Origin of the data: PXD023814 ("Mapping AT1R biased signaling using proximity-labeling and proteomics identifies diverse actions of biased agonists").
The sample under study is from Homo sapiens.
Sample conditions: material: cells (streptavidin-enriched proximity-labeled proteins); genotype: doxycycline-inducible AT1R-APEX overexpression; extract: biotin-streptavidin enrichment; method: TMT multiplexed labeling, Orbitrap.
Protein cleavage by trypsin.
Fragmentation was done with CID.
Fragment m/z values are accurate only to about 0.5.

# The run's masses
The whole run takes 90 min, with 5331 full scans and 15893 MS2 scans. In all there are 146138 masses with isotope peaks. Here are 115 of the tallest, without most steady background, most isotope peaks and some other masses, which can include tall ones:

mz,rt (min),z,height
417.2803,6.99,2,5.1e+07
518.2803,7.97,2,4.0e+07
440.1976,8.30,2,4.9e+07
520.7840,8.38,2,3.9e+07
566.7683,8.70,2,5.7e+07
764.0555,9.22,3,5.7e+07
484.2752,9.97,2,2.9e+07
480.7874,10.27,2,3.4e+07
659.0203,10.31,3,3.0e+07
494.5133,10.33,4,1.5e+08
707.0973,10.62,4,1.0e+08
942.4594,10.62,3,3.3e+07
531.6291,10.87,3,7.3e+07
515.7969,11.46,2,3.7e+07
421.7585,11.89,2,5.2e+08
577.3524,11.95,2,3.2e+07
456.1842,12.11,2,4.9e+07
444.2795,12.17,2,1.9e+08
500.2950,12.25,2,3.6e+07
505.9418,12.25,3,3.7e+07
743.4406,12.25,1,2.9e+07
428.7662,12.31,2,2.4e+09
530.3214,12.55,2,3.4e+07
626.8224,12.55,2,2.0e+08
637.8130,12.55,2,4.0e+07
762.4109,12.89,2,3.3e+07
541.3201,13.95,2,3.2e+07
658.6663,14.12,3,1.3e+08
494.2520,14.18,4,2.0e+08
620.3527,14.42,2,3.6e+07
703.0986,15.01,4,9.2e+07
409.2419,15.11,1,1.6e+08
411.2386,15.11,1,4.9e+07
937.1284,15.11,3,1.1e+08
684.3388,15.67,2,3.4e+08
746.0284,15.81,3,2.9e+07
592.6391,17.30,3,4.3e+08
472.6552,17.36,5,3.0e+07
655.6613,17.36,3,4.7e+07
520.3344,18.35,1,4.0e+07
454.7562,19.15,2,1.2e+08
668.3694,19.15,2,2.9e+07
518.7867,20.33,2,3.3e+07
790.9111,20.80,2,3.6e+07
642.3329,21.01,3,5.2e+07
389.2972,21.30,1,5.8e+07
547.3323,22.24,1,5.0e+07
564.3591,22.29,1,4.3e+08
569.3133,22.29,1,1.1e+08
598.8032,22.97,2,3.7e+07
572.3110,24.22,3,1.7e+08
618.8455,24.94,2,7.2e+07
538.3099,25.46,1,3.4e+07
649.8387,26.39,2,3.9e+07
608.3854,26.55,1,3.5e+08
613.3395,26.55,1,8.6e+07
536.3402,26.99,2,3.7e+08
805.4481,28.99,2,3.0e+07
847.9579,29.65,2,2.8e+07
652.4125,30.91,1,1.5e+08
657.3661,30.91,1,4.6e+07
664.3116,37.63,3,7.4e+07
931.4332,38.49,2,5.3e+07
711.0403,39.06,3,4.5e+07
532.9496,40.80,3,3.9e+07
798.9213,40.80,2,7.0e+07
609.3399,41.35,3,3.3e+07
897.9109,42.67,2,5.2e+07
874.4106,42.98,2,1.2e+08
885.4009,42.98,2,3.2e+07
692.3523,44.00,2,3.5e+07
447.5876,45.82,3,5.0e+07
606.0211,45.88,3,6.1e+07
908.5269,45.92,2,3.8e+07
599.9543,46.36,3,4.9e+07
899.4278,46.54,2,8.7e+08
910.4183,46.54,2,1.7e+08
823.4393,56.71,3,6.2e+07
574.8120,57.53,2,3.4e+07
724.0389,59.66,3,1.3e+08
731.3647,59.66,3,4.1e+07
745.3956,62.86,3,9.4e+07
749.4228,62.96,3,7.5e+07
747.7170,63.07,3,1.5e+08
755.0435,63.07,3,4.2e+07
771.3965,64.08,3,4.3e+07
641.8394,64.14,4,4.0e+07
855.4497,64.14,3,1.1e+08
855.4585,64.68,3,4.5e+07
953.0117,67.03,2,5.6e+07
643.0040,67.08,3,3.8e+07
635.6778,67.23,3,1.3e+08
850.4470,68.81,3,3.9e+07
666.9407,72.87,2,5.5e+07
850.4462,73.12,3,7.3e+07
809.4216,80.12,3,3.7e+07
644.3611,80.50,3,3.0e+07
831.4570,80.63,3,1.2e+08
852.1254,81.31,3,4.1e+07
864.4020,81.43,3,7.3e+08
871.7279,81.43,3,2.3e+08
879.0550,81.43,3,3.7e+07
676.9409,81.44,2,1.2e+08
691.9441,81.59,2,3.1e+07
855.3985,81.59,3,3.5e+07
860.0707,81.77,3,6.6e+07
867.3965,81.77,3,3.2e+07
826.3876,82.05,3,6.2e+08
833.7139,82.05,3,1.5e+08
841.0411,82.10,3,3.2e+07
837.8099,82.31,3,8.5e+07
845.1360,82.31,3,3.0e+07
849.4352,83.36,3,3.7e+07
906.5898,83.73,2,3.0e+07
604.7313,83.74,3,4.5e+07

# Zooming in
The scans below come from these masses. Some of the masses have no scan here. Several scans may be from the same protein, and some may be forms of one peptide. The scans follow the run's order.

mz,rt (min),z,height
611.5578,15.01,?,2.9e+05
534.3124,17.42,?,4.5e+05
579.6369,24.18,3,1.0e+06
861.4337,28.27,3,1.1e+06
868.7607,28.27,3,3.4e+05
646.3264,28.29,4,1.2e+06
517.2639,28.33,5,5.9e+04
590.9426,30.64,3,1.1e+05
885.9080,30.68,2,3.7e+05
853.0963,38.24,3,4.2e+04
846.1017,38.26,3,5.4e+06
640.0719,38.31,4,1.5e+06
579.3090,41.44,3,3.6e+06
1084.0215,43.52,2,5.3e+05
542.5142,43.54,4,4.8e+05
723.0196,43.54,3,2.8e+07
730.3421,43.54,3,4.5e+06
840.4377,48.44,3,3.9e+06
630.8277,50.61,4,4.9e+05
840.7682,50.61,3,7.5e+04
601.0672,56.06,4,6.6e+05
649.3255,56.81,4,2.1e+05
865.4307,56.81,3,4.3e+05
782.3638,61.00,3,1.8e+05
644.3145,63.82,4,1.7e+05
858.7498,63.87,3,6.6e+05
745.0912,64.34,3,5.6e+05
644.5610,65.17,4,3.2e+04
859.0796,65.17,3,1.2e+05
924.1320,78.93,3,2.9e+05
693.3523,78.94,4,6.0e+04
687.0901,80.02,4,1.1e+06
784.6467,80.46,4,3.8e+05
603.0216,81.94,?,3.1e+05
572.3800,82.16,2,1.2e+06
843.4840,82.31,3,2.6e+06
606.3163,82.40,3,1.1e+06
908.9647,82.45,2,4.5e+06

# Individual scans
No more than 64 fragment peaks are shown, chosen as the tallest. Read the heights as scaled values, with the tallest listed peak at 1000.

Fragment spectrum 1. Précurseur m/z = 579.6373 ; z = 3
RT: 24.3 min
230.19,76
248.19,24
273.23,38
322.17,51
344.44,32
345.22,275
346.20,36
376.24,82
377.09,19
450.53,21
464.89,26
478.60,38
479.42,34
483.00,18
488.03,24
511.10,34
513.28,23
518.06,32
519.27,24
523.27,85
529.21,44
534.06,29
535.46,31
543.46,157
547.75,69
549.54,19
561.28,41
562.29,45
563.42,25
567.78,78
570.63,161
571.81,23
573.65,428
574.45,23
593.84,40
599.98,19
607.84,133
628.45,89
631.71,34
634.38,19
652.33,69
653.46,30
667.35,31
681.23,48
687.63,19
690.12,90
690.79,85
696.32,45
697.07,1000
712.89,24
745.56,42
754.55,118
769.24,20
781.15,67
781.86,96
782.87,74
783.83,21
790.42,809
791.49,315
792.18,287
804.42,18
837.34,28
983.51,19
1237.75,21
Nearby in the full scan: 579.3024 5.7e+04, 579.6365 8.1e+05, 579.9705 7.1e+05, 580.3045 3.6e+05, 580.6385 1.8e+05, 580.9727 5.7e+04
Interpretation: no reliable match

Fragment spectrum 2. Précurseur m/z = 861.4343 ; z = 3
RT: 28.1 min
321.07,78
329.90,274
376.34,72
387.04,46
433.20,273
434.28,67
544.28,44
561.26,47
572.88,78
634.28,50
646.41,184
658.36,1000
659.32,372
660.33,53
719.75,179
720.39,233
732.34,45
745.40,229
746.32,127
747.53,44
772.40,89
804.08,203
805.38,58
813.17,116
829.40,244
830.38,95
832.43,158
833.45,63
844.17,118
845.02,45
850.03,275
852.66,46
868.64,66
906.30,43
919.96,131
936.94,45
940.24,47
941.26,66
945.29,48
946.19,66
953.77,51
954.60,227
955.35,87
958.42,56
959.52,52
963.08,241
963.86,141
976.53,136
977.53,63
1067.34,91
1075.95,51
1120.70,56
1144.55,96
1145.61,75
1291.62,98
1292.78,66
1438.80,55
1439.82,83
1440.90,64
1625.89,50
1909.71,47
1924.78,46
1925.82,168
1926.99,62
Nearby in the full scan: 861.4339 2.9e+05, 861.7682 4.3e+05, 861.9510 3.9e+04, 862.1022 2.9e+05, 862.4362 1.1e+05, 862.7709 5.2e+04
Interpretation: [TMT6plex]-LSSEVSGSGSGNFGEEGNPQGK[TMT6plex], 99%
Source protein: Insulin receptor substrate 4 (IRS4, O14654)
Annotation:
* 376.34 = y1 +K[TMT6plex]
* 433.20 = y2 +G
* 561.26 = y3 +Q
* 658.36 = y4 +P
* 329.90 = y4²⁺
* 772.40 = y5 +N
* 829.40 = y6 +G
* 1144.55 = y9 +GEE
* 572.88 = y9²⁺
* 732.34 = y12²⁺ +GNF
* 745.40 = b5
* 832.43 = b6 +S
* 976.53 = b8 +GS
* 1438.80 = b13
* 719.75 = b13²⁺
* 813.17 = b15²⁺ +GE
* 1924.78 = b18 +EGN
* 963.08 = b18²⁺
* 1075.95 = b20²⁺ +PQ
* 804.08 = y14²⁺ or b15-H2O²⁺
* 1291.62 = y10 or b12
* 434.28 = y2 isotope
* 659.32 = y4 isotope
* 746.32 = b5 isotope
* 830.38 = y6 isotope
* 833.45 = b6 isotope
* 977.53 = b8 isotope
* 1145.61 = y9 isotope

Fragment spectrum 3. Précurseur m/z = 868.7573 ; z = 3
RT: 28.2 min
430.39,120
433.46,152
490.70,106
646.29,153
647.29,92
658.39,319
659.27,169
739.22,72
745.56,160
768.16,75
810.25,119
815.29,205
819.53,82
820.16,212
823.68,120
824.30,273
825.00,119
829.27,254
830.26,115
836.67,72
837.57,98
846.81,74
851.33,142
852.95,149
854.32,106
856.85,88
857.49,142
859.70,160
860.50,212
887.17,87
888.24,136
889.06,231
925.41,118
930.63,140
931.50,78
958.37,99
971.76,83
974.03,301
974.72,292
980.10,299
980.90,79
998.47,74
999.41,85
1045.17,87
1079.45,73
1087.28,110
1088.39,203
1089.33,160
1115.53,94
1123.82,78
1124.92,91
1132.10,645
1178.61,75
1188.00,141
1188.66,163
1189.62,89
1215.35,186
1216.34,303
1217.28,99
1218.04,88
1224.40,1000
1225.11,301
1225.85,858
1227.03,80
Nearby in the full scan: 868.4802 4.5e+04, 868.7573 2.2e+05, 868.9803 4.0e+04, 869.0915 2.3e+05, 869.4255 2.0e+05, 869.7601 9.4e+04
Interpretation: [TMT6plex]-LSSEVSGSGSGNFGEEGNPQGK[TMT6plex] + a sodium ion in place of a proton (+21.982 Da) (site open), 40%; or something else, 60%
Source protein: Insulin receptor substrate 4 (IRS4, O14654), if the peptide is right
Annotation:
* 658.39 = y4
* 829.27 = y6 +GN
* 490.70 = y7²⁺ +E[Cation:Na]
* 887.17 = y16²⁺
* 930.63 = y17²⁺ +S
* 980.10 = y18²⁺ +V
* 1088.39 = y20²⁺ +SE
* 430.39 = b2 +[TMT6plex]-LS
* 745.56 = b5 +SEV
* 888.24 = b16²⁺
* 974.03 = b18²⁺ +GN
* 958.37 = b8-H2O
* 739.22 = b14-H2O²⁺
* 646.29 = b4 or b12²⁺
* 659.27 = y4 isotope
* 830.26 = y6 isotope

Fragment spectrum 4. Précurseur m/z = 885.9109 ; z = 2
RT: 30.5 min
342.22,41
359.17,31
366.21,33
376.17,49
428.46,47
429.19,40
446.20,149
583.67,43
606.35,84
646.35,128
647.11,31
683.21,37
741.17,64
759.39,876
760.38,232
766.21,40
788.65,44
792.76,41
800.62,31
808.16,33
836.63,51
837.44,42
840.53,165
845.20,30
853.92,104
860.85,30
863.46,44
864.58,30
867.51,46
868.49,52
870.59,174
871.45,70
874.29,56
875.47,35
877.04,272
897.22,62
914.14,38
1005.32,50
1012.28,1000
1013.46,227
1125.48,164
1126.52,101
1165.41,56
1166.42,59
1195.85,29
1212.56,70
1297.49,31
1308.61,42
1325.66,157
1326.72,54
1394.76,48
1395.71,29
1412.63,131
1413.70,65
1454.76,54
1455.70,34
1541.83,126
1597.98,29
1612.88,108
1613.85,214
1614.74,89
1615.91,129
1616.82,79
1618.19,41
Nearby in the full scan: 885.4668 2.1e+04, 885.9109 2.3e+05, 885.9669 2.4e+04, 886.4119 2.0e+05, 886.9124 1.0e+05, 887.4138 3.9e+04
Interpretation: [TMT6plex]-SEC[Carbamidomethyl]C[Carbamidomethyl]MDISLSPSR, 99%
Source protein: Insulin receptor substrate 4 (IRS4, O14654)
Annotation:
* 359.17 = y3 +PSR
* 646.35 = y6 +SLS
* 759.39 = y7 +I
* 1165.41 = y10 +C[Carbamidomethyl]MD
* 1454.76 = y12 +EC[Carbamidomethyl]
* 606.35 = b3 +[TMT6plex]-SEC[Carbamidomethyl]
* 766.21 = b4 +C[Carbamidomethyl]
* 897.22 = b5 +M
* 1012.28 = b6 +D
* 1125.48 = b7 +I
* 1212.56 = b8 +S
* 1412.63 = b10 +LS
* 342.22 = y3-NH3
* 1394.76 = b10-H2O
* 446.20 = y4 or b2
* 1325.66 = y11 or b9
* 877.04 = precursor-H2O²⁺
* 760.38 = y7 isotope
* 1013.46 = b6 isotope
* 1126.52 = b7 isotope
* 1395.71 = b10-H2O isotope
* 1413.70 = b10 isotope
* 1455.70 = y12 isotope

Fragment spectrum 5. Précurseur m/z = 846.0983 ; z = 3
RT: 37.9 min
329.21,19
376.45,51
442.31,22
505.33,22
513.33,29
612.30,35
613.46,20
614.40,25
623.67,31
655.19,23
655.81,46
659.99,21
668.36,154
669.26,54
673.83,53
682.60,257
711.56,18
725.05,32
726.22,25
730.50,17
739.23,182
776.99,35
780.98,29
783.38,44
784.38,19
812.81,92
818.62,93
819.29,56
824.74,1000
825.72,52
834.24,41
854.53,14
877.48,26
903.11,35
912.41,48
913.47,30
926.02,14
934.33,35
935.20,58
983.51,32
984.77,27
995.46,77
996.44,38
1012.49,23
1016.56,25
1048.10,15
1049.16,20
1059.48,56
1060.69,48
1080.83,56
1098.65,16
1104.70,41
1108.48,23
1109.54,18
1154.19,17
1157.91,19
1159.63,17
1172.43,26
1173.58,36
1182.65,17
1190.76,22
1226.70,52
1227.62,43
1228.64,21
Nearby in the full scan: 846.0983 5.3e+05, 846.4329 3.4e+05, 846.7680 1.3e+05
Interpretation: [TMT6plex]-VLAVNQEN[Deamidated]EHLM[Oxidation]EDYEK[TMT6plex], 85%; or something else, 15%
Source protein: Alpha-actinin-4 (ACTN4, O43707)
Annotation:
* 505.33 = y2 +EK[TMT6plex]
* 668.36 = y3 +Y
* 783.38 = y4 +D
* 912.41 = y5 +E
* 1059.48 = y6 +M[Oxidation]
* 1012.49 = y14²⁺
* 1104.70 = y16²⁺ +LA
* 329.21 = b1 +[TMT6plex]-V
* 442.31 = b2 +L
* 513.33 = b3 +A
* 854.53 = b6 +VNQ
* 983.51 = b7 +E
* 1098.65 = b8 +N[Deamidated]
* 614.40 = b9²⁺ +E
* 682.60 = b10²⁺ +H
* 739.23 = b11²⁺ +L
* 812.81 = b12²⁺ +M[Oxidation]
* 877.48 = b13²⁺ +E
* 1016.56 = b15²⁺ +DY
* 669.26 = y3 isotope
* 784.38 = y4 isotope
* 913.47 = y5 isotope

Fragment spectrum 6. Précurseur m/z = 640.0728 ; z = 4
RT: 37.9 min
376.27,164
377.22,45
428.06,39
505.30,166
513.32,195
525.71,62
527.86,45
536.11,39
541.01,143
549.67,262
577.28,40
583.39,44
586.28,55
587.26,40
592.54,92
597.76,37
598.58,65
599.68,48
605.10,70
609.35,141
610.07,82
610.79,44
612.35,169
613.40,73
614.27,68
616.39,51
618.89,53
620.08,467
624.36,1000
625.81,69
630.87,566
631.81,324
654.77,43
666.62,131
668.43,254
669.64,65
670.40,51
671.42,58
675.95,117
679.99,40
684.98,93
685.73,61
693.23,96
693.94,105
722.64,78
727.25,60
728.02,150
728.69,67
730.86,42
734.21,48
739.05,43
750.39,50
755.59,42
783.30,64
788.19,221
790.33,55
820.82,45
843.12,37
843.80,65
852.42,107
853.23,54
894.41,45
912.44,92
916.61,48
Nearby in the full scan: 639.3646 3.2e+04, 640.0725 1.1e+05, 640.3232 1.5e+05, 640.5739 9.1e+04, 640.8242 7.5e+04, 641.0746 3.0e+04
Against scan 5, this peptide measures about 20.99 Da heavier. Recurring here: scan 5's b3, y2, y3, y4 and y5. Shifted by that mass, divided by the ion's charge: scan 5's b10²⁺ to 693.23.
Interpretation: [TMT6plex]-VLAVNQENEHLM[Oxidation]EDYEK[TMT6plex], carrying a sodium ion in place of a proton (+21.982 Da) at an undetermined site, 90%
Source protein: Alpha-actinin-4 (ACTN4, O43707)
Annotation:
* 376.27 = y1 +K[TMT6plex]
* 505.30 = y2 +E
* 668.43 = y3 +Y
* 783.30 = y4 +D
* 912.44 = y5 +E
* 730.86 = y9²⁺
* 788.19 = y10²⁺ +N
* 852.42 = y11²⁺ +E
* 513.32 = b3 +[TMT6plex]-VLA
* 612.35 = b4 +V
* 693.23 = b10²⁺
* 894.41 = y5-H2O
* 377.22 = y1 isotope
* 613.40 = b4 isotope

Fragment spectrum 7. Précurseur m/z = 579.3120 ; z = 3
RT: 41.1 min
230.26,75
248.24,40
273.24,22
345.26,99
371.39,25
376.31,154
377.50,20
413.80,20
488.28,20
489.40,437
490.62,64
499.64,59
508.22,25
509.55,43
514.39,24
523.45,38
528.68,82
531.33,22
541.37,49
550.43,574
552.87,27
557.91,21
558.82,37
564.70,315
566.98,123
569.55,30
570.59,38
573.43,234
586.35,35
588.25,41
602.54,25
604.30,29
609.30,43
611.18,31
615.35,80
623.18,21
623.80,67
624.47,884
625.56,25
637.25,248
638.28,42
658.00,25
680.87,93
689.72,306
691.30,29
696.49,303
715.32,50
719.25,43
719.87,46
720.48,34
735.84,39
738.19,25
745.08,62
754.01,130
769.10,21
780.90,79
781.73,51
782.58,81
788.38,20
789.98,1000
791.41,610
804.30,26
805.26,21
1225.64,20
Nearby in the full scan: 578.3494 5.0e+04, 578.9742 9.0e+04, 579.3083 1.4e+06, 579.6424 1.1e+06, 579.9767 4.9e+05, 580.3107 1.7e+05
Interpretation: no reliable match

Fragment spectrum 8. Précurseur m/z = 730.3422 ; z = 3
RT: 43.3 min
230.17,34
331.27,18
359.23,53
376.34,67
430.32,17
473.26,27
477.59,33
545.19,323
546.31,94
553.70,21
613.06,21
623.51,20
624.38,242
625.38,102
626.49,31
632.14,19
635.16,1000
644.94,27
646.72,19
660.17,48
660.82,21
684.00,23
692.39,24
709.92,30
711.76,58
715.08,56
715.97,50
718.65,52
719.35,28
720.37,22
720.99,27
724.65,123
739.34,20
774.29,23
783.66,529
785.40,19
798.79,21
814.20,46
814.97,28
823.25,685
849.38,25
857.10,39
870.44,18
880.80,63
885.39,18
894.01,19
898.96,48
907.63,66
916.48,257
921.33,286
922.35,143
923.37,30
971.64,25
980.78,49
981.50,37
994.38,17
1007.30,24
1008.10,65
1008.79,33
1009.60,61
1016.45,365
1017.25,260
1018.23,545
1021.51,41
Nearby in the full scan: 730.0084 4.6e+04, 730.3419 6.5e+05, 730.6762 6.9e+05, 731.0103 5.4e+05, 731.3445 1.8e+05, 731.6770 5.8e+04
Interpretation: unassigned

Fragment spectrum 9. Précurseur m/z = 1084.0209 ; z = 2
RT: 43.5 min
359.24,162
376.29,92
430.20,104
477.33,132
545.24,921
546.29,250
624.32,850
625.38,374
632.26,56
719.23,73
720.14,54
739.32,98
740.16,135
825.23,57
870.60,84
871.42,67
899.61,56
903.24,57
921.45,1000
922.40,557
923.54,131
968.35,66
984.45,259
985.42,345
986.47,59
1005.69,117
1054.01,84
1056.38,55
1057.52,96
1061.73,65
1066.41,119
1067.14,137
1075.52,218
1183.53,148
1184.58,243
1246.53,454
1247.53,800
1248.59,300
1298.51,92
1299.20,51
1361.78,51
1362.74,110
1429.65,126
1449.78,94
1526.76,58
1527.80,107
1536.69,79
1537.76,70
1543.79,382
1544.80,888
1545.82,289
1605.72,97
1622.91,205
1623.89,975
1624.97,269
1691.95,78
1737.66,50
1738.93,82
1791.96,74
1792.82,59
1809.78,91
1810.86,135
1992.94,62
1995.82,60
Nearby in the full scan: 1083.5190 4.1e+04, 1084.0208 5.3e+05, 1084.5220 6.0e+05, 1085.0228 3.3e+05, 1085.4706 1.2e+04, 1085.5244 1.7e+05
Interpretation: [TMT6plex]-EADSSSDYVNMDFTK[TMT6plex], 99%
Source protein: Insulin receptor substrate 4 (IRS4, O14654)
Annotation:
* 376.29 = y1 +K[TMT6plex]
* 477.33 = y2 +T
* 624.32 = y3 +F
* 739.32 = y4 +D
* 870.60 = y5 +M
* 984.45 = y6 +N
* 1246.53 = y8 +YV
* 1361.78 = y9 +D
* 1622.91 = y12 +SSS
* 1737.66 = y13 +D
* 359.24 = b1 +[TMT6plex]-E
* 430.20 = b2 +A
* 545.24 = b3 +D
* 632.26 = b4 +S
* 719.23 = b5 +S
* 921.45 = b7 +SD
* 1183.53 = b9 +YV
* 1543.79 = b12 +NMD
* 1605.72 = y12-NH3
* 903.24 = b7-H2O
* 1066.41 = b8-H2O
* 1526.76 = b12-NH3
* 1056.38 = a8
* 546.29 = b3 isotope
* 625.38 = y3 isotope
* 922.40 = b7 isotope

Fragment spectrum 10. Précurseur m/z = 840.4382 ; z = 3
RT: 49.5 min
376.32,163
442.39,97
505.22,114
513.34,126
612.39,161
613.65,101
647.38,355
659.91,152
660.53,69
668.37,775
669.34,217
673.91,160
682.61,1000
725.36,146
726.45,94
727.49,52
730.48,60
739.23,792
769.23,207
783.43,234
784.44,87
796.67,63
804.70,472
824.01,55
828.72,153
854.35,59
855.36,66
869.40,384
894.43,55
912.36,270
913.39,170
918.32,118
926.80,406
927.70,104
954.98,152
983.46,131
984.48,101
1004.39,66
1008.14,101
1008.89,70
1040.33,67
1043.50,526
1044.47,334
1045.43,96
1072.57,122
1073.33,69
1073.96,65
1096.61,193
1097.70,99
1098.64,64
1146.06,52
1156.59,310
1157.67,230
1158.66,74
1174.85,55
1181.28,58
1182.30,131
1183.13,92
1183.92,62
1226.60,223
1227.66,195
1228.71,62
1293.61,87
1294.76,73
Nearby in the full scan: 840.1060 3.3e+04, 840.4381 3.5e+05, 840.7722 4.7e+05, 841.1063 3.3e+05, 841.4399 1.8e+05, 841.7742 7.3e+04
Against scan 5, the neutral mass is about 16.98 Da lighter. Recurring here: that scan's b3, b7, b10²⁺, b11²⁺, y2, y3, y4 and y5. Moved by the same mass, divided by the ion's charge: scan 5's b12²⁺ to 804.70, b13²⁺ to 869.40, b15²⁺ to 1008.14.
Interpretation: [TMT6plex]-VLAVNQENEHLMEDYEK[TMT6plex], 99%
Source protein: Alpha-actinin-4 (ACTN4, O43707)
Annotation:
* 376.32 = y1 +K[TMT6plex]
* 505.22 = y2 +E
* 668.37 = y3 +Y
* 783.43 = y4 +D
* 912.36 = y5 +E
* 1043.50 = y6 +M
* 1156.59 = y7 +L
* 1293.61 = y8 +H
* 647.38 = y8²⁺
* 769.23 = y10²⁺ +NE
* 442.39 = b2 +[TMT6plex]-VL
* 513.34 = b3 +A
* 612.39 = b4 +V
* 983.46 = b7 +NQE
* 1226.60 = b9 +NE
* 682.61 = b10²⁺ +H
* 739.23 = b11²⁺ +L
* 804.70 = b12²⁺ +M
* 869.40 = b13²⁺ +E
* 926.80 = b14²⁺ +D
* 1008.14 = b15²⁺ +Y
* 1072.57 = b16²⁺ +E
* 894.43 = y5-H2O
* 669.34 = y3 isotope
* 784.44 = y4 isotope
* 913.39 = y5 isotope
* 984.48 = b7 isotope
* 1044.47 = y6 isotope
* 1157.67 = y7 isotope
* 1227.66 = b9 isotope
* 1294.76 = y8 isotope

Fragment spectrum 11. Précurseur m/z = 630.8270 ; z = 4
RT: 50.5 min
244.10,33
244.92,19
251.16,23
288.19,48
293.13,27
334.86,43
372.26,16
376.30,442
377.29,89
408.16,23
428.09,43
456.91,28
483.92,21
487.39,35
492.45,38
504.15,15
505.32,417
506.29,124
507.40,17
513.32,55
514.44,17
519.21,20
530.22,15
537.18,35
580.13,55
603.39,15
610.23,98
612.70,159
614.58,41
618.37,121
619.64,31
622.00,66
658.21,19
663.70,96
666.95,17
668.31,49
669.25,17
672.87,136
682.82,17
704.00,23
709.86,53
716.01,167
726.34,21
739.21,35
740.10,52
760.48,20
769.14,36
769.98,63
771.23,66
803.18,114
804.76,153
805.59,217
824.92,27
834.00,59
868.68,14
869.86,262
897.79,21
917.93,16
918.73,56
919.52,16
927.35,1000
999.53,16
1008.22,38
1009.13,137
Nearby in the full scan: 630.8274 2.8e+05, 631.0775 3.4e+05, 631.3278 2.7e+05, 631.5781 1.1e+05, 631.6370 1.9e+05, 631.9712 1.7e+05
Compared with scan 10, the neutral mass is about 0.99 Da heavier. Recurring here: scan 10's b3, b12²⁺, b13²⁺, y1, y2 and y3.
Interpretation: [TMT6plex]-VLAVNQEN[Deamidated]EHLMEDYEK[TMT6plex], 90%
Source protein: Alpha-actinin-4 (ACTN4, O43707)
Annotation:
* 376.30 = y1 +K[TMT6plex]
* 505.32 = y2 +E
* 668.31 = y3 +Y
* 334.86 = y3²⁺
* 456.91 = y5²⁺ +ED
* 834.00 = y11²⁺
* 513.32 = b3 +[TMT6plex]-VLA
* 726.34 = b5 +VN
* 614.58 = b9²⁺
* 804.76 = b12²⁺ +HLM
* 869.86 = b13²⁺ +E
* 927.35 = b14²⁺ +D
* 487.39 = y2-H2O
* 377.29 = y1 isotope
* 506.29 = y2 isotope
* 514.44 = b3 isotope
* 669.25 = y3 isotope

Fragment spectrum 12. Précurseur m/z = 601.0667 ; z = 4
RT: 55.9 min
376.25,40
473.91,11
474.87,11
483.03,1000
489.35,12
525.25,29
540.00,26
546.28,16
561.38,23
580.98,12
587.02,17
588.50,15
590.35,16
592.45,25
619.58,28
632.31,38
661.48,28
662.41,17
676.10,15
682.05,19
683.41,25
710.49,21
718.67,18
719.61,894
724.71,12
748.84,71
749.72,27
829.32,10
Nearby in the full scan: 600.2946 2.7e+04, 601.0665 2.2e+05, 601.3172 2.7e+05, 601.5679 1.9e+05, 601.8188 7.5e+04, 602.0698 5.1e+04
Interpretation: no confident match

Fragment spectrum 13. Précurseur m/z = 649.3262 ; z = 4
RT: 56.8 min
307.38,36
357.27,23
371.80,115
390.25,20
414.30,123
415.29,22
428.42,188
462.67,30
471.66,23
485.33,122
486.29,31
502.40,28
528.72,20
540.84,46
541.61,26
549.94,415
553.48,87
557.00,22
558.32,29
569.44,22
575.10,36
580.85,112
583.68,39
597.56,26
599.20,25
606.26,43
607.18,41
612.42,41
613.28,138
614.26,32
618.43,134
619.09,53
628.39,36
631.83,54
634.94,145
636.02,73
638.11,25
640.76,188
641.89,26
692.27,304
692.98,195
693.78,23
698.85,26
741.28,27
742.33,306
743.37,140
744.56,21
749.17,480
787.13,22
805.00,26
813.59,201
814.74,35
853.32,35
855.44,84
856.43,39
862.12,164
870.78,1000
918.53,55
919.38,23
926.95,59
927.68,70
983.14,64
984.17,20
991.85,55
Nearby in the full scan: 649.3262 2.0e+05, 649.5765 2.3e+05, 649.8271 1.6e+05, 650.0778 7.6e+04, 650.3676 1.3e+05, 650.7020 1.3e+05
Interpretation: [TMT6plex]-AIAQELNELDYYDSHNVNTR, 99%
Source protein: Alpha-actinin-4 (ACTN4, O43707)
Annotation:
* 390.25 = y3 +NTR
* 553.48 = y9²⁺
* 634.94 = y10²⁺ +Y
* 692.27 = y11²⁺ +D
* 749.17 = y12²⁺ +L
* 813.59 = y13²⁺ +E
* 870.78 = y14²⁺ +N
* 580.85 = y14³⁺
* 926.95 = y15²⁺ +L
* 618.43 = y15³⁺
* 485.33 = b3 +[TMT6plex]-AIA
* 613.28 = b4 +Q
* 742.33 = b5 +E
* 371.80 = b5²⁺
* 855.44 = b6 +L
* 428.42 = b6²⁺
* 549.94 = b8²⁺ +NE
* 414.30 = b2 or y7²⁺
* 486.29 = b3 isotope
* 614.26 = b4 isotope
* 743.37 = b5 isotope
* 856.43 = b6 isotope

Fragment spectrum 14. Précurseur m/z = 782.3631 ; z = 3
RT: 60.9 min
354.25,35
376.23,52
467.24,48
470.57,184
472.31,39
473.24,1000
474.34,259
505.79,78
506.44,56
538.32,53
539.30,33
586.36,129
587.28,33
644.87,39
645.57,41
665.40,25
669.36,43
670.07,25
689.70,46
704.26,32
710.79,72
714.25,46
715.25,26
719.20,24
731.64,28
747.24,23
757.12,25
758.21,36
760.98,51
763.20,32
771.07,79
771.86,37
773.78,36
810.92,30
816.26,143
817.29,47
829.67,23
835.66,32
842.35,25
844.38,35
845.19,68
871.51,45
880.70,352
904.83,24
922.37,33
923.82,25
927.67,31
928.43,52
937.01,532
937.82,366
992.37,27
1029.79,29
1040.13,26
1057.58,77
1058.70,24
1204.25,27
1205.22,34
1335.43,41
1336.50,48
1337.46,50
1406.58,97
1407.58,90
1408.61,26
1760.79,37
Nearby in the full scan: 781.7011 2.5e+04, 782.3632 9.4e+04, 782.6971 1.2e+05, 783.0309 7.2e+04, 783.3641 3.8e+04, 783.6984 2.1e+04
Interpretation: DNDSESDYMFMAPGAGAIPK[TMT6plex], 99%
Source protein: Insulin receptor substrate 4 (IRS4, O14654)
Annotation:
* 376.23 = y1 +K[TMT6plex]
* 473.24 = y2 +P
* 586.36 = y3 +I
* 842.35 = y7
* 470.57 = y8²⁺ +P
* 505.79 = y9²⁺ +A
* 644.87 = y11²⁺ +FM
* 763.20 = b7
* 1204.25 = b10 +YMF
* 1335.43 = b11 +M
* 1406.58 = b12 +A
* 816.26 = b15²⁺ +PGA
* 880.70 = b17²⁺ +GA
* 937.01 = b18²⁺ +I
* 474.34 = y2 isotope
* 587.28 = y3 isotope
* 1407.58 = b12 isotope

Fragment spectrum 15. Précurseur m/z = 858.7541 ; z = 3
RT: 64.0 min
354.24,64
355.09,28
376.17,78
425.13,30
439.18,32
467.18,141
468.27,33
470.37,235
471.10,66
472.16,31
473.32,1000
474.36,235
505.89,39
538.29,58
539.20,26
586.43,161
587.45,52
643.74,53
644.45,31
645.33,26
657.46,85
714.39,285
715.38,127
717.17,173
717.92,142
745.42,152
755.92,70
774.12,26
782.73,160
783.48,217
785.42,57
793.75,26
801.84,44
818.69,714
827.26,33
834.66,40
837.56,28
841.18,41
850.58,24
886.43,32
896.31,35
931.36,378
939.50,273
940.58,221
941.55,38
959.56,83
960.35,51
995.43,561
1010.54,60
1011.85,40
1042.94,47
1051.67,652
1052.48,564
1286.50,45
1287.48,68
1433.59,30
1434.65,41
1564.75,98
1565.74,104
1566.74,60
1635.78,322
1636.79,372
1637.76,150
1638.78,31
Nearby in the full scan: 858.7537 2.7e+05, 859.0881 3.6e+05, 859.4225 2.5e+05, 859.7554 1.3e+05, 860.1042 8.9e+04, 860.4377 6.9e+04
Relative to scan 14, this peptide measures about 229.17 Da heavier. Recurring here: scan 14's y1, y2, y3, y8²⁺ and y9²⁺. Moved by the same mass, divided by the ion's charge: that scan's b10 to 1433.59, b11 to 1564.75, b12 to 1635.78, b18²⁺ to 1051.67.
Interpretation: [TMT6plex]-DNDSESDYMFMAPGAGAIPK[TMT6plex], 99%
Source protein: Insulin receptor substrate 4 (IRS4, O14654)
Annotation:
* 376.17 = y1 +K[TMT6plex]
* 473.32 = y2 +P
* 586.43 = y3 +I
* 657.46 = y4 +A
* 714.39 = y5 +G
* 785.42 = y6 +A
* 939.50 = y8 +PG
* 470.37 = y8²⁺
* 1010.54 = y9 +A
* 505.89 = y9²⁺
* 1286.50 = b9
* 1433.59 = b10 +F
* 717.17 = b10²⁺
* 1564.75 = b11 +M
* 782.73 = b11²⁺
* 1635.78 = b12 +A
* 818.69 = b12²⁺
* 931.36 = b15²⁺ +PGA
* 959.56 = b16²⁺ +G
* 1051.67 = b18²⁺ +AI
* 1565.74 = y13-NH3
* 886.43 = b14-H2O²⁺
* 474.36 = y2 isotope
* 587.45 = y3 isotope
* 715.38 = y5 isotope
* 1566.74 = y13-NH3 isotope
* 1636.79 = b12 isotope

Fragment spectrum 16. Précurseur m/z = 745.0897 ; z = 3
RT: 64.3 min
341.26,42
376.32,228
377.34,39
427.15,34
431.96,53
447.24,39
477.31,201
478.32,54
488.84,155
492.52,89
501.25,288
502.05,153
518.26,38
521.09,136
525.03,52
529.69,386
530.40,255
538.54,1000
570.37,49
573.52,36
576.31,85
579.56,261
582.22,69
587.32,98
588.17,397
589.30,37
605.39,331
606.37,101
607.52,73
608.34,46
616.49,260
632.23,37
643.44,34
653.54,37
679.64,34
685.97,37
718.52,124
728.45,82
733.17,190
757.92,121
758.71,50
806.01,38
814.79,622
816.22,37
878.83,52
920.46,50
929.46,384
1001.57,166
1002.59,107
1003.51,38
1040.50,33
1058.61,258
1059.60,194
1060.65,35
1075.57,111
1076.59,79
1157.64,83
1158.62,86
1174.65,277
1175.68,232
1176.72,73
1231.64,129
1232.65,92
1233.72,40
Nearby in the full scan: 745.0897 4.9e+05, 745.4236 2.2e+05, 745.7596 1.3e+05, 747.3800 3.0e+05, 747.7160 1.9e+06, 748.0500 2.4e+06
Interpretation: [TMT6plex]-QFASQAN[Deamidated]VVGPWIQTK[TMT6plex], 45%; or [TMT6plex]-QFASQ[Deamidated]ANVVGPWIQTK[TMT6plex], 30%; or [TMT6plex]-QFASQANVVGPWIQTK[TMT6plex] picked at isotope +1, 5%; or something else, 20%
Source protein: Alpha-actinin-4 (ACTN4, O43707)
Annotation under the best match:
* 376.32 = y1 +K[TMT6plex]
* 477.31 = y2 +T
* 605.39 = y3 +Q
* 718.52 = y4 +I
* 1001.57 = y6 +PW
* 501.25 = y6²⁺
* 1058.61 = y7 +G
* 576.31 = b3 +[TMT6plex]-QFA
* 1076.59 = b8
* 538.54 = b8²⁺
* 588.17 = b9²⁺ +V
* 814.79 = b13²⁺
* 929.46 = b15²⁺ +QT
* 587.32 = y3-H2O
* 570.37 = y8-H2O²⁺
* 1158.62 = b9-NH3
* 806.01 = b13-H2O²⁺
* 920.46 = b15-H2O²⁺
* 529.69 = b8-H2O²⁺ or y7²⁺
* 579.56 = y8²⁺ or b9-H2O²⁺
* 1157.64 = y8 or b9-H2O
* 377.34 = y1 isotope
* 478.32 = y2 isotope
* 606.37 = y3 isotope
* 1002.59 = y6 isotope
* 1059.60 = y7 isotope

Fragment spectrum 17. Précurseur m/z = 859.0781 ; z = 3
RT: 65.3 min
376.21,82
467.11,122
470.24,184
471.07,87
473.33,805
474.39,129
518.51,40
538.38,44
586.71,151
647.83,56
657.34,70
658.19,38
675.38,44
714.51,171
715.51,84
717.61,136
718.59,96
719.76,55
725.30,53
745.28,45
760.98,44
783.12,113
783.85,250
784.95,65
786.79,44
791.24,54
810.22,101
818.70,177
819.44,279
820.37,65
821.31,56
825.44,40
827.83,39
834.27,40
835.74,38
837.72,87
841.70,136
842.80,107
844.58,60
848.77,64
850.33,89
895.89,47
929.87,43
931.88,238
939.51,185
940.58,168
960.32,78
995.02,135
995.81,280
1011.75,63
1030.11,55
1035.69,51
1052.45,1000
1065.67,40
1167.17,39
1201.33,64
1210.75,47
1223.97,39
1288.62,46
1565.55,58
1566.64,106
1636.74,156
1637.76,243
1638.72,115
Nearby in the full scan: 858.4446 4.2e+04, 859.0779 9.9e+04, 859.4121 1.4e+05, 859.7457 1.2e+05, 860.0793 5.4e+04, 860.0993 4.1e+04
Relative to scan 15, the neutral mass is about 0.97 Da heavier. Recurring here: scan 15's b12²⁺, y1, y2, y3, y4, y5, y8 and y8²⁺.
Interpretation: [TMT6plex]-DN[Deamidated]DSESDYMFMAPGAGAIPK[TMT6plex], 90%
Source protein: Insulin receptor substrate 4 (IRS4, O14654)
Annotation:
* 376.21 = y1 +K[TMT6plex]
* 473.33 = y2 +P
* 586.71 = y3 +I
* 657.34 = y4 +A
* 714.51 = y5 +G
* 939.51 = y8 +PGA
* 470.24 = y8²⁺
* 1288.62 = y11 +FMA
* 791.24 = b5
* 717.61 = b10²⁺
* 1565.55 = b11 +M
* 1636.74 = b12 +A
* 818.70 = b12²⁺
* 895.89 = b14²⁺ +PG
* 995.81 = b17²⁺ +AGA
* 810.22 = b12-H2O²⁺
* 850.33 = a6
* 474.39 = y2 isotope
* 658.19 = y4 isotope
* 715.51 = y5 isotope

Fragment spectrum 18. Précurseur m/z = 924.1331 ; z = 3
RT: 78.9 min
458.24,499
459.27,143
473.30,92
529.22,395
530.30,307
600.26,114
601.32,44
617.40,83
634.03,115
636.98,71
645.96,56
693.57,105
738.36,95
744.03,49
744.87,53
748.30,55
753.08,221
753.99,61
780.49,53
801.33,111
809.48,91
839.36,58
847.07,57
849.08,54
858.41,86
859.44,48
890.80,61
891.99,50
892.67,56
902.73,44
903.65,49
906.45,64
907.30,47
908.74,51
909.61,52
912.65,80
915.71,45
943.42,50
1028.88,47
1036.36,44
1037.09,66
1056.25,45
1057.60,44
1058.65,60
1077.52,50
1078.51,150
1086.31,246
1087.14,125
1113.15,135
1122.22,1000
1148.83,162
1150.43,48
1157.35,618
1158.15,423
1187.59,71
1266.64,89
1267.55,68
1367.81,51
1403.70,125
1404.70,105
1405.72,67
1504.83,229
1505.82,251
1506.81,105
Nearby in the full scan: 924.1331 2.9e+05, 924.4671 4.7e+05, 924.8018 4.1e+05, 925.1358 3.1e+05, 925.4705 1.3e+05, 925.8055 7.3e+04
Interpretation: [TMT6plex]-TGLC[Carbamidomethyl]SPEDNSLTPLLDEVAAPEGR, 90%
Source protein: Protein FAM171A2 (FAM171A2, A8MVW0)
Annotation:
* 458.24 = y4
* 529.22 = y5 +A
* 600.26 = y6 +A
* 943.42 = y9 +DEV
* 1266.64 = y12 +PLL
* 634.03 = y12²⁺
* 1367.81 = y13 +T
* 748.30 = b5
* 1403.70 = b11
* 1504.83 = b12 +T
* 753.08 = b12²⁺
* 801.33 = b13²⁺ +P
* 858.41 = b14²⁺ +L
* 1086.31 = b18²⁺
* 1157.35 = b20²⁺ +AA
* 744.03 = b12-H2O²⁺
* 849.08 = b14-H2O²⁺
* 473.30 = a3
* 459.27 = y4 isotope
* 601.32 = y6 isotope
* 1267.55 = y12 isotope
* 1404.70 = b11 isotope
* 1505.82 = b12 isotope

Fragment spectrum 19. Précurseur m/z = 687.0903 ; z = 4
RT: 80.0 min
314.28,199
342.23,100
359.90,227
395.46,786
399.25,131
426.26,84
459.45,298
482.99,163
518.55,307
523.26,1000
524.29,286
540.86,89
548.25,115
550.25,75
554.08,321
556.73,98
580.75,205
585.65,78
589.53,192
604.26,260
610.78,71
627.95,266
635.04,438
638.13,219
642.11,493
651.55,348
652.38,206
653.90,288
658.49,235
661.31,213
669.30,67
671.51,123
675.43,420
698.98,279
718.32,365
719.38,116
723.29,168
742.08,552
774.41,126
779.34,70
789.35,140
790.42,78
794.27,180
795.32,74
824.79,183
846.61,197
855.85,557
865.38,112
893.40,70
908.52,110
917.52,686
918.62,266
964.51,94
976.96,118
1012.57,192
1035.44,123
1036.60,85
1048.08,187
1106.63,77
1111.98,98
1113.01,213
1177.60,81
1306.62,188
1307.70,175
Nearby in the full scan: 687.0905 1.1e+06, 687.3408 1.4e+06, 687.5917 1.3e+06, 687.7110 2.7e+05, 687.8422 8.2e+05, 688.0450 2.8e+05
Interpretation: [TMT6plex]-C[Carbamidomethyl]GTLGAQPDGEPAALAAAAAAEPPFY, 90%
Source protein: Insulin receptor substrate 4 (IRS4, O14654)
Annotation:
* 426.26 = y3 +PFY
* 523.26 = y4 +P
* 723.29 = y6 +AE
* 794.27 = y7 +A
* 865.38 = y8 +A
* 548.25 = b3 +[TMT6plex]-C[Carbamidomethyl]GT
* 661.31 = b4 +L
* 718.32 = b5 +G
* 789.35 = b6 +A
* 395.46 = b6²⁺
* 917.52 = b7 +Q
* 976.96 = b19²⁺
* 1111.98 = b22²⁺ +AAE
* 658.49 = b11²⁺ or y14-H2O²⁺
* 524.29 = y4 isotope
* 719.38 = b5 isotope
* 790.42 = b6 isotope
* 795.32 = y7 isotope
* 918.62 = b7 isotope

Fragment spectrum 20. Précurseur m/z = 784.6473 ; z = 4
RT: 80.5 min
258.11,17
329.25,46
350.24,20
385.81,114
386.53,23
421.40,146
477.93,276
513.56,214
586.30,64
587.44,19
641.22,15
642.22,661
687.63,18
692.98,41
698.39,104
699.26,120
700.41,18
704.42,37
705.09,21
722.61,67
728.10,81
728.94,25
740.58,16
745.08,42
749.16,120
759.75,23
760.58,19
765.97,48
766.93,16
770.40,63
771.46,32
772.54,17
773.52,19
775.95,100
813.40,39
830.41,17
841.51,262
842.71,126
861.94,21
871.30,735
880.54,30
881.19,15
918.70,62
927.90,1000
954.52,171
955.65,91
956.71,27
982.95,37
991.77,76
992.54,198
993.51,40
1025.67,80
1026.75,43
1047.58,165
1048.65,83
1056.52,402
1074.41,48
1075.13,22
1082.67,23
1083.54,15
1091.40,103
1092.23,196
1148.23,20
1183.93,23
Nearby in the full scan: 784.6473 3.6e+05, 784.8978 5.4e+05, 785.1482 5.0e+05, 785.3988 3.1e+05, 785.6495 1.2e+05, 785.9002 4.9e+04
Interpretation: [TMT6plex]-VEQIAAIAQELNELDYYDSHNVN[Deamidated]TR, 30%; or [TMT6plex]-VEQIAAIAQELN[Deamidated]ELDYYDSHNVNTR, 30%; or [TMT6plex]-VEQIAAIAQELNELDYYDSHN[Deamidated]VNTR, 20%; or [TMT6plex]-VEQIAAIAQELNELDYYDSHNVNTR picked at isotope +1, 5%
Source protein: Alpha-actinin-4 (ACTN4, O43707)
Annotation under the best match:
* 692.98 = y11²⁺
* 749.16 = y12²⁺ +L
* 871.30 = y14²⁺ +NE
* 927.90 = y15²⁺ +L
* 991.77 = y16²⁺ +E
* 704.42 = y17³⁺ +Q
* 1091.40 = y18²⁺ +A
* 728.10 = y18³⁺
* 1148.23 = y19²⁺ +I
* 329.25 = b1 +[TMT6plex]-V
* 699.26 = b4 +EQI
* 770.40 = b5 +A
* 385.81 = b5²⁺
* 841.51 = b6 +A
* 421.40 = b6²⁺
* 954.52 = b7 +I
* 477.93 = b7²⁺
* 1025.67 = b8 +A
* 513.56 = b8²⁺
* 642.22 = b10²⁺ +QE
* 861.94 = y14-H2O²⁺
* 982.95 = y16-H2O²⁺
* 698.39 = b11²⁺ or y17-H2O³⁺
* 700.41 = b4 isotope
* 771.46 = b5 isotope
* 955.65 = b7 isotope
* 1026.75 = b8 isotope

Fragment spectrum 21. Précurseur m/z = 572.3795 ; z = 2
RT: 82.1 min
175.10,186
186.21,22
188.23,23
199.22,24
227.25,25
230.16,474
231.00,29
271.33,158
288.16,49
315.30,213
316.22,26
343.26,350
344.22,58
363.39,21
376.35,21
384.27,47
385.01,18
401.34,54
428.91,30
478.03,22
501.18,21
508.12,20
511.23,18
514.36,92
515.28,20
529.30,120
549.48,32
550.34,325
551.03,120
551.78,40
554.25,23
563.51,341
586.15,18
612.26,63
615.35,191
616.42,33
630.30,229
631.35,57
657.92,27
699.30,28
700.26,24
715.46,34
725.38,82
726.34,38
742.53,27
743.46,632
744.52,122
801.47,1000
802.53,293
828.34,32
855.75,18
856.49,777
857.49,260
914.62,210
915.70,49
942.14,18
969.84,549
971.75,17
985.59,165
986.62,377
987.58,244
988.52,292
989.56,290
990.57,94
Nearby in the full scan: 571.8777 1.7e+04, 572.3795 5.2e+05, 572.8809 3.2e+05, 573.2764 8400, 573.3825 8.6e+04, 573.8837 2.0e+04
Interpretation: [TMT6plex]-IWTIILR, 99%
Source protein: Alpha-actinin-4 (ACTN4, O43707) (or a close relative)
Annotation:
* 175.10 = y1 +R
* 288.16 = y2 +L
* 514.36 = y4 +II
* 615.35 = y5 +T
* 801.47 = y6 +W
* 343.26 = b1 +[TMT6plex]-I
* 529.30 = b2 +W
* 630.30 = b3 +T
* 743.46 = b4 +I
* 856.49 = b5 +I
* 384.27 = y3-NH3
* 511.23 = b2-H2O
* 612.26 = b3-H2O
* 725.38 = b4-H2O
* 315.30 = a1
* 715.46 = a4
* 563.51 = precursor-H2O²⁺
* 515.28 = y4 isotope
* 616.42 = y5 isotope
* 631.35 = b3 isotope
* 726.34 = b4-H2O isotope
* 744.52 = b4 isotope
* 802.53 = y6 isotope
* 857.49 = b5 isotope

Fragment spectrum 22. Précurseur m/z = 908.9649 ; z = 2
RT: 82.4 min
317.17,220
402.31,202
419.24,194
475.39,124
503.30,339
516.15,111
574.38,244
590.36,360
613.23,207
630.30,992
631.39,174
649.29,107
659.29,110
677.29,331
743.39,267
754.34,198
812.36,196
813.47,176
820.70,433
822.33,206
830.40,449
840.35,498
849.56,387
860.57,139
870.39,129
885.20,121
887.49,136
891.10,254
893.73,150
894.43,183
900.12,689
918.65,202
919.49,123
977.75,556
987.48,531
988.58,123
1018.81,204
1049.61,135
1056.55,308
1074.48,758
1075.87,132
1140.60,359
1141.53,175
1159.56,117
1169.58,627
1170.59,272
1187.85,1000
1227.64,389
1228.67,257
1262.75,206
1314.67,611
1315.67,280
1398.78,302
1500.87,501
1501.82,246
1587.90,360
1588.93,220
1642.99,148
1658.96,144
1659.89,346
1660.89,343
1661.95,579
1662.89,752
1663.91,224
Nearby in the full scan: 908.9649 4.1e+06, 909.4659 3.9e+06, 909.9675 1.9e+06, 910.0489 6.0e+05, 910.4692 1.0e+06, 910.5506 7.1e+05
Interpretation: [TMT6plex]-SWSSYFSLPNPFR, 99%
Source protein: Insulin receptor substrate 4 (IRS4, O14654)
Annotation:
* 419.24 = y3 +PFR
* 630.30 = y5 +PN
* 743.39 = y6 +L
* 830.40 = y7 +S
* 977.75 = y8 +F
* 1140.60 = y9 +Y
* 1227.64 = y10 +S
* 1314.67 = y11 +S
* 1500.87 = y12 +W
* 317.17 = b1 +[TMT6plex]-S
* 503.30 = b2 +W
* 590.36 = b3 +S
* 677.29 = b4 +S
* 840.35 = b5 +Y
* 987.48 = b6 +F
* 1074.48 = b7 +S
* 1187.85 = b8 +L
* 1398.78 = b10 +PN
* 1642.99 = b12 +PF
* 402.31 = y3-NH3
* 516.15 = y4-NH3
* 613.23 = y5-NH3
* 659.29 = b4-H2O
* 822.33 = b5-H2O
* 1056.55 = b7-H2O
* 1169.58 = b8-H2O
* 475.39 = a2
* 649.29 = a4
* 812.36 = a5 or y7-H2O
* 900.12 = precursor-H2O²⁺
* 631.39 = y5 isotope
* 988.58 = b6 isotope
* 1141.53 = y9 isotope
* 1170.59 = b8-H2O isotope
* 1228.67 = y10 isotope
* 1315.67 = y11 isotope
* 1501.82 = y12 isotope

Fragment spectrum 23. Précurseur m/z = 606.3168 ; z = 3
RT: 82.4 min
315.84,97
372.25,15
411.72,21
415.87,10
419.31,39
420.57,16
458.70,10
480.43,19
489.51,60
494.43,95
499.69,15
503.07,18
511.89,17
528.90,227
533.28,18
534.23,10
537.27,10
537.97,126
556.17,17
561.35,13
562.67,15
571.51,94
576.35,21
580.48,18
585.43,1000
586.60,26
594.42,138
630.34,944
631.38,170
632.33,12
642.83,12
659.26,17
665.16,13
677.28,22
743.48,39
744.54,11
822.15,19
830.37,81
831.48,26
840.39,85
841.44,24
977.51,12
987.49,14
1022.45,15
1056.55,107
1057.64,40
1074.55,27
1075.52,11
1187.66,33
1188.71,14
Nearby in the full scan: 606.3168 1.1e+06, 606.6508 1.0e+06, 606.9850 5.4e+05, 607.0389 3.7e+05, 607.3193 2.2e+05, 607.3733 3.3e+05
The same neutral mass as scan 22, at another charge and at about the same time. Recurring here: scan 22's b6, b7, b8, y3, y5, y6, y7 and y8.
Interpretation: [TMT6plex]-SWSSYFSLPNPFR, 99%
Source protein: Insulin receptor substrate 4 (IRS4, O14654)
Annotation:
* 419.31 = y3 +PFR
* 630.34 = y5 +PN
* 315.84 = y5²⁺
* 743.48 = y6 +L
* 830.37 = y7 +S
* 977.51 = y8 +F
* 489.51 = y8²⁺
* 677.28 = b4
* 840.39 = b5 +Y
* 987.49 = b6 +F
* 494.43 = b6²⁺
* 1074.55 = b7 +S
* 537.97 = b7²⁺
* 1187.66 = b8 +L
* 594.42 = b8²⁺
* 1056.55 = b7-H2O
* 528.90 = b7-H2O²⁺
* 585.43 = b8-H2O²⁺
* 631.38 = y5 isotope
* 744.54 = y6 isotope
* 831.48 = y7 isotope
* 841.44 = b5 isotope
* 1057.64 = b7-H2O isotope
* 1075.52 = b7 isotope
* 1188.71 = b8 isotope

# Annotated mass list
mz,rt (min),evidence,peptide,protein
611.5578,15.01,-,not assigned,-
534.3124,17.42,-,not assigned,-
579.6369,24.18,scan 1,not assigned,-
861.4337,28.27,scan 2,[TMT6plex]-LSSEVSGSGSGNFGEEGNPQGK[TMT6plex],IRS4
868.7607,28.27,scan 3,"[TMT6plex]-LSSEVSGSGSGNFGEEGNPQGK[TMT6plex] and a sodium ion in place of a proton (+21.982 Da), position not fixed by the fragments (only a guess)","IRS4, if the peptide is right"
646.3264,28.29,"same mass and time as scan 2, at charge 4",[TMT6plex]-LSSEVSGSGSGNFGEEGNPQGK[TMT6plex],IRS4
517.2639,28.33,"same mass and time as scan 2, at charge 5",[TMT6plex]-LSSEVSGSGSGNFGEEGNPQGK[TMT6plex],IRS4
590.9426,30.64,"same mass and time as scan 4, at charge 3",[TMT6plex]-SEC[Carbamidomethyl]C[Carbamidomethyl]MDISLSPSR,IRS4
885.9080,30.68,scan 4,[TMT6plex]-SEC[Carbamidomethyl]C[Carbamidomethyl]MDISLSPSR,IRS4
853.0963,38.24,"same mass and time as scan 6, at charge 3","[TMT6plex]-VLAVNQENEHLM[Oxidation]EDYEK[TMT6plex] and a sodium ion in place of a proton (+21.982 Da), position not fixed by the fragments",ACTN4
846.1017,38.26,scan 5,[TMT6plex]-VLAVNQEN[Deamidated]EHLM[Oxidation]EDYEK[TMT6plex],ACTN4
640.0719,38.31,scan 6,"[TMT6plex]-VLAVNQENEHLM[Oxidation]EDYEK[TMT6plex], carrying a sodium ion in place of a proton (+21.982 Da) at an undetermined site",ACTN4
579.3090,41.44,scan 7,not assigned,-
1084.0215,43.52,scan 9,[TMT6plex]-EADSSSDYVNMDFTK[TMT6plex],IRS4
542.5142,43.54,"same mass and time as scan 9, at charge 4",[TMT6plex]-EADSSSDYVNMDFTK[TMT6plex],IRS4
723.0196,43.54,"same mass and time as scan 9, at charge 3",[TMT6plex]-EADSSSDYVNMDFTK[TMT6plex],IRS4
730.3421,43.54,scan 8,not assigned,-
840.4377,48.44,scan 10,[TMT6plex]-VLAVNQENEHLMEDYEK[TMT6plex],ACTN4
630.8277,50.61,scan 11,[TMT6plex]-VLAVNQEN[Deamidated]EHLMEDYEK[TMT6plex],ACTN4
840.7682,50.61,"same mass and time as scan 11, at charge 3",[TMT6plex]-VLAVNQEN[Deamidated]EHLMEDYEK[TMT6plex],ACTN4
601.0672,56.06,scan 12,not assigned,-
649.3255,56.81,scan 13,[TMT6plex]-AIAQELNELDYYDSHNVNTR,ACTN4
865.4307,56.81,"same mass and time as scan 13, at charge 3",[TMT6plex]-AIAQELNELDYYDSHNVNTR,ACTN4
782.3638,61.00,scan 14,DNDSESDYMFMAPGAGAIPK[TMT6plex],IRS4
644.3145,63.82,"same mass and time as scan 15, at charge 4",[TMT6plex]-DNDSESDYMFMAPGAGAIPK[TMT6plex],IRS4
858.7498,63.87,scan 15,[TMT6plex]-DNDSESDYMFMAPGAGAIPK[TMT6plex],IRS4
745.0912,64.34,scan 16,[TMT6plex]-QFASQAN[Deamidated]VVGPWIQTK[TMT6plex] (modification uncertain),ACTN4
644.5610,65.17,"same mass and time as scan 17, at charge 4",[TMT6plex]-DN[Deamidated]DSESDYMFMAPGAGAIPK[TMT6plex],IRS4
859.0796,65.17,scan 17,[TMT6plex]-DN[Deamidated]DSESDYMFMAPGAGAIPK[TMT6plex],IRS4
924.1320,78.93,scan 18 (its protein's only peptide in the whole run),[TMT6plex]-TGLC[Carbamidomethyl]SPEDNSLTPLLDEVAAPEGR,FAM171A2 (rests on one peptide)
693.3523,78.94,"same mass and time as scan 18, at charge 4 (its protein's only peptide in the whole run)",[TMT6plex]-TGLC[Carbamidomethyl]SPEDNSLTPLLDEVAAPEGR,FAM171A2 (rests on one peptide)
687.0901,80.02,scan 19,[TMT6plex]-C[Carbamidomethyl]GTLGAQPDGEPAALAAAAAAEPPFY,IRS4
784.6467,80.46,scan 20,[TMT6plex]-VEQIAAIAQELNELDYYDSHNVN[Deamidated]TR (modification uncertain),ACTN4
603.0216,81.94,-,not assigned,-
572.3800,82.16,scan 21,[TMT6plex]-IWTIILR,ACTN4 (or a close relative)
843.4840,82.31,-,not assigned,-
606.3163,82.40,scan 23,[TMT6plex]-SWSSYFSLPNPFR,IRS4
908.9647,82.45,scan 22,[TMT6plex]-SWSSYFSLPNPFR,IRS4

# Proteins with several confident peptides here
- Scans 2, 4, 9, 14, 15, 17, 19, 22 and 23: 6 peptides of Insulin receptor substrate 4 (IRS4, O14654). These scans cover residues 206-231, 456-477, 772-791, 804-816, 914-928 and 1052-1064 of its 1257 residues. Scan 3 may belong here too.
- Scans 5, 6, 10, 11, 13, 16, 20 and 21: 5 peptides of Alpha-actinin-4 (ACTN4, O43707). These scans cover residues 146-152, 284-300, 470-494 and 653-668 of its 911 residues. 1 of the peptides could also come from a close relative.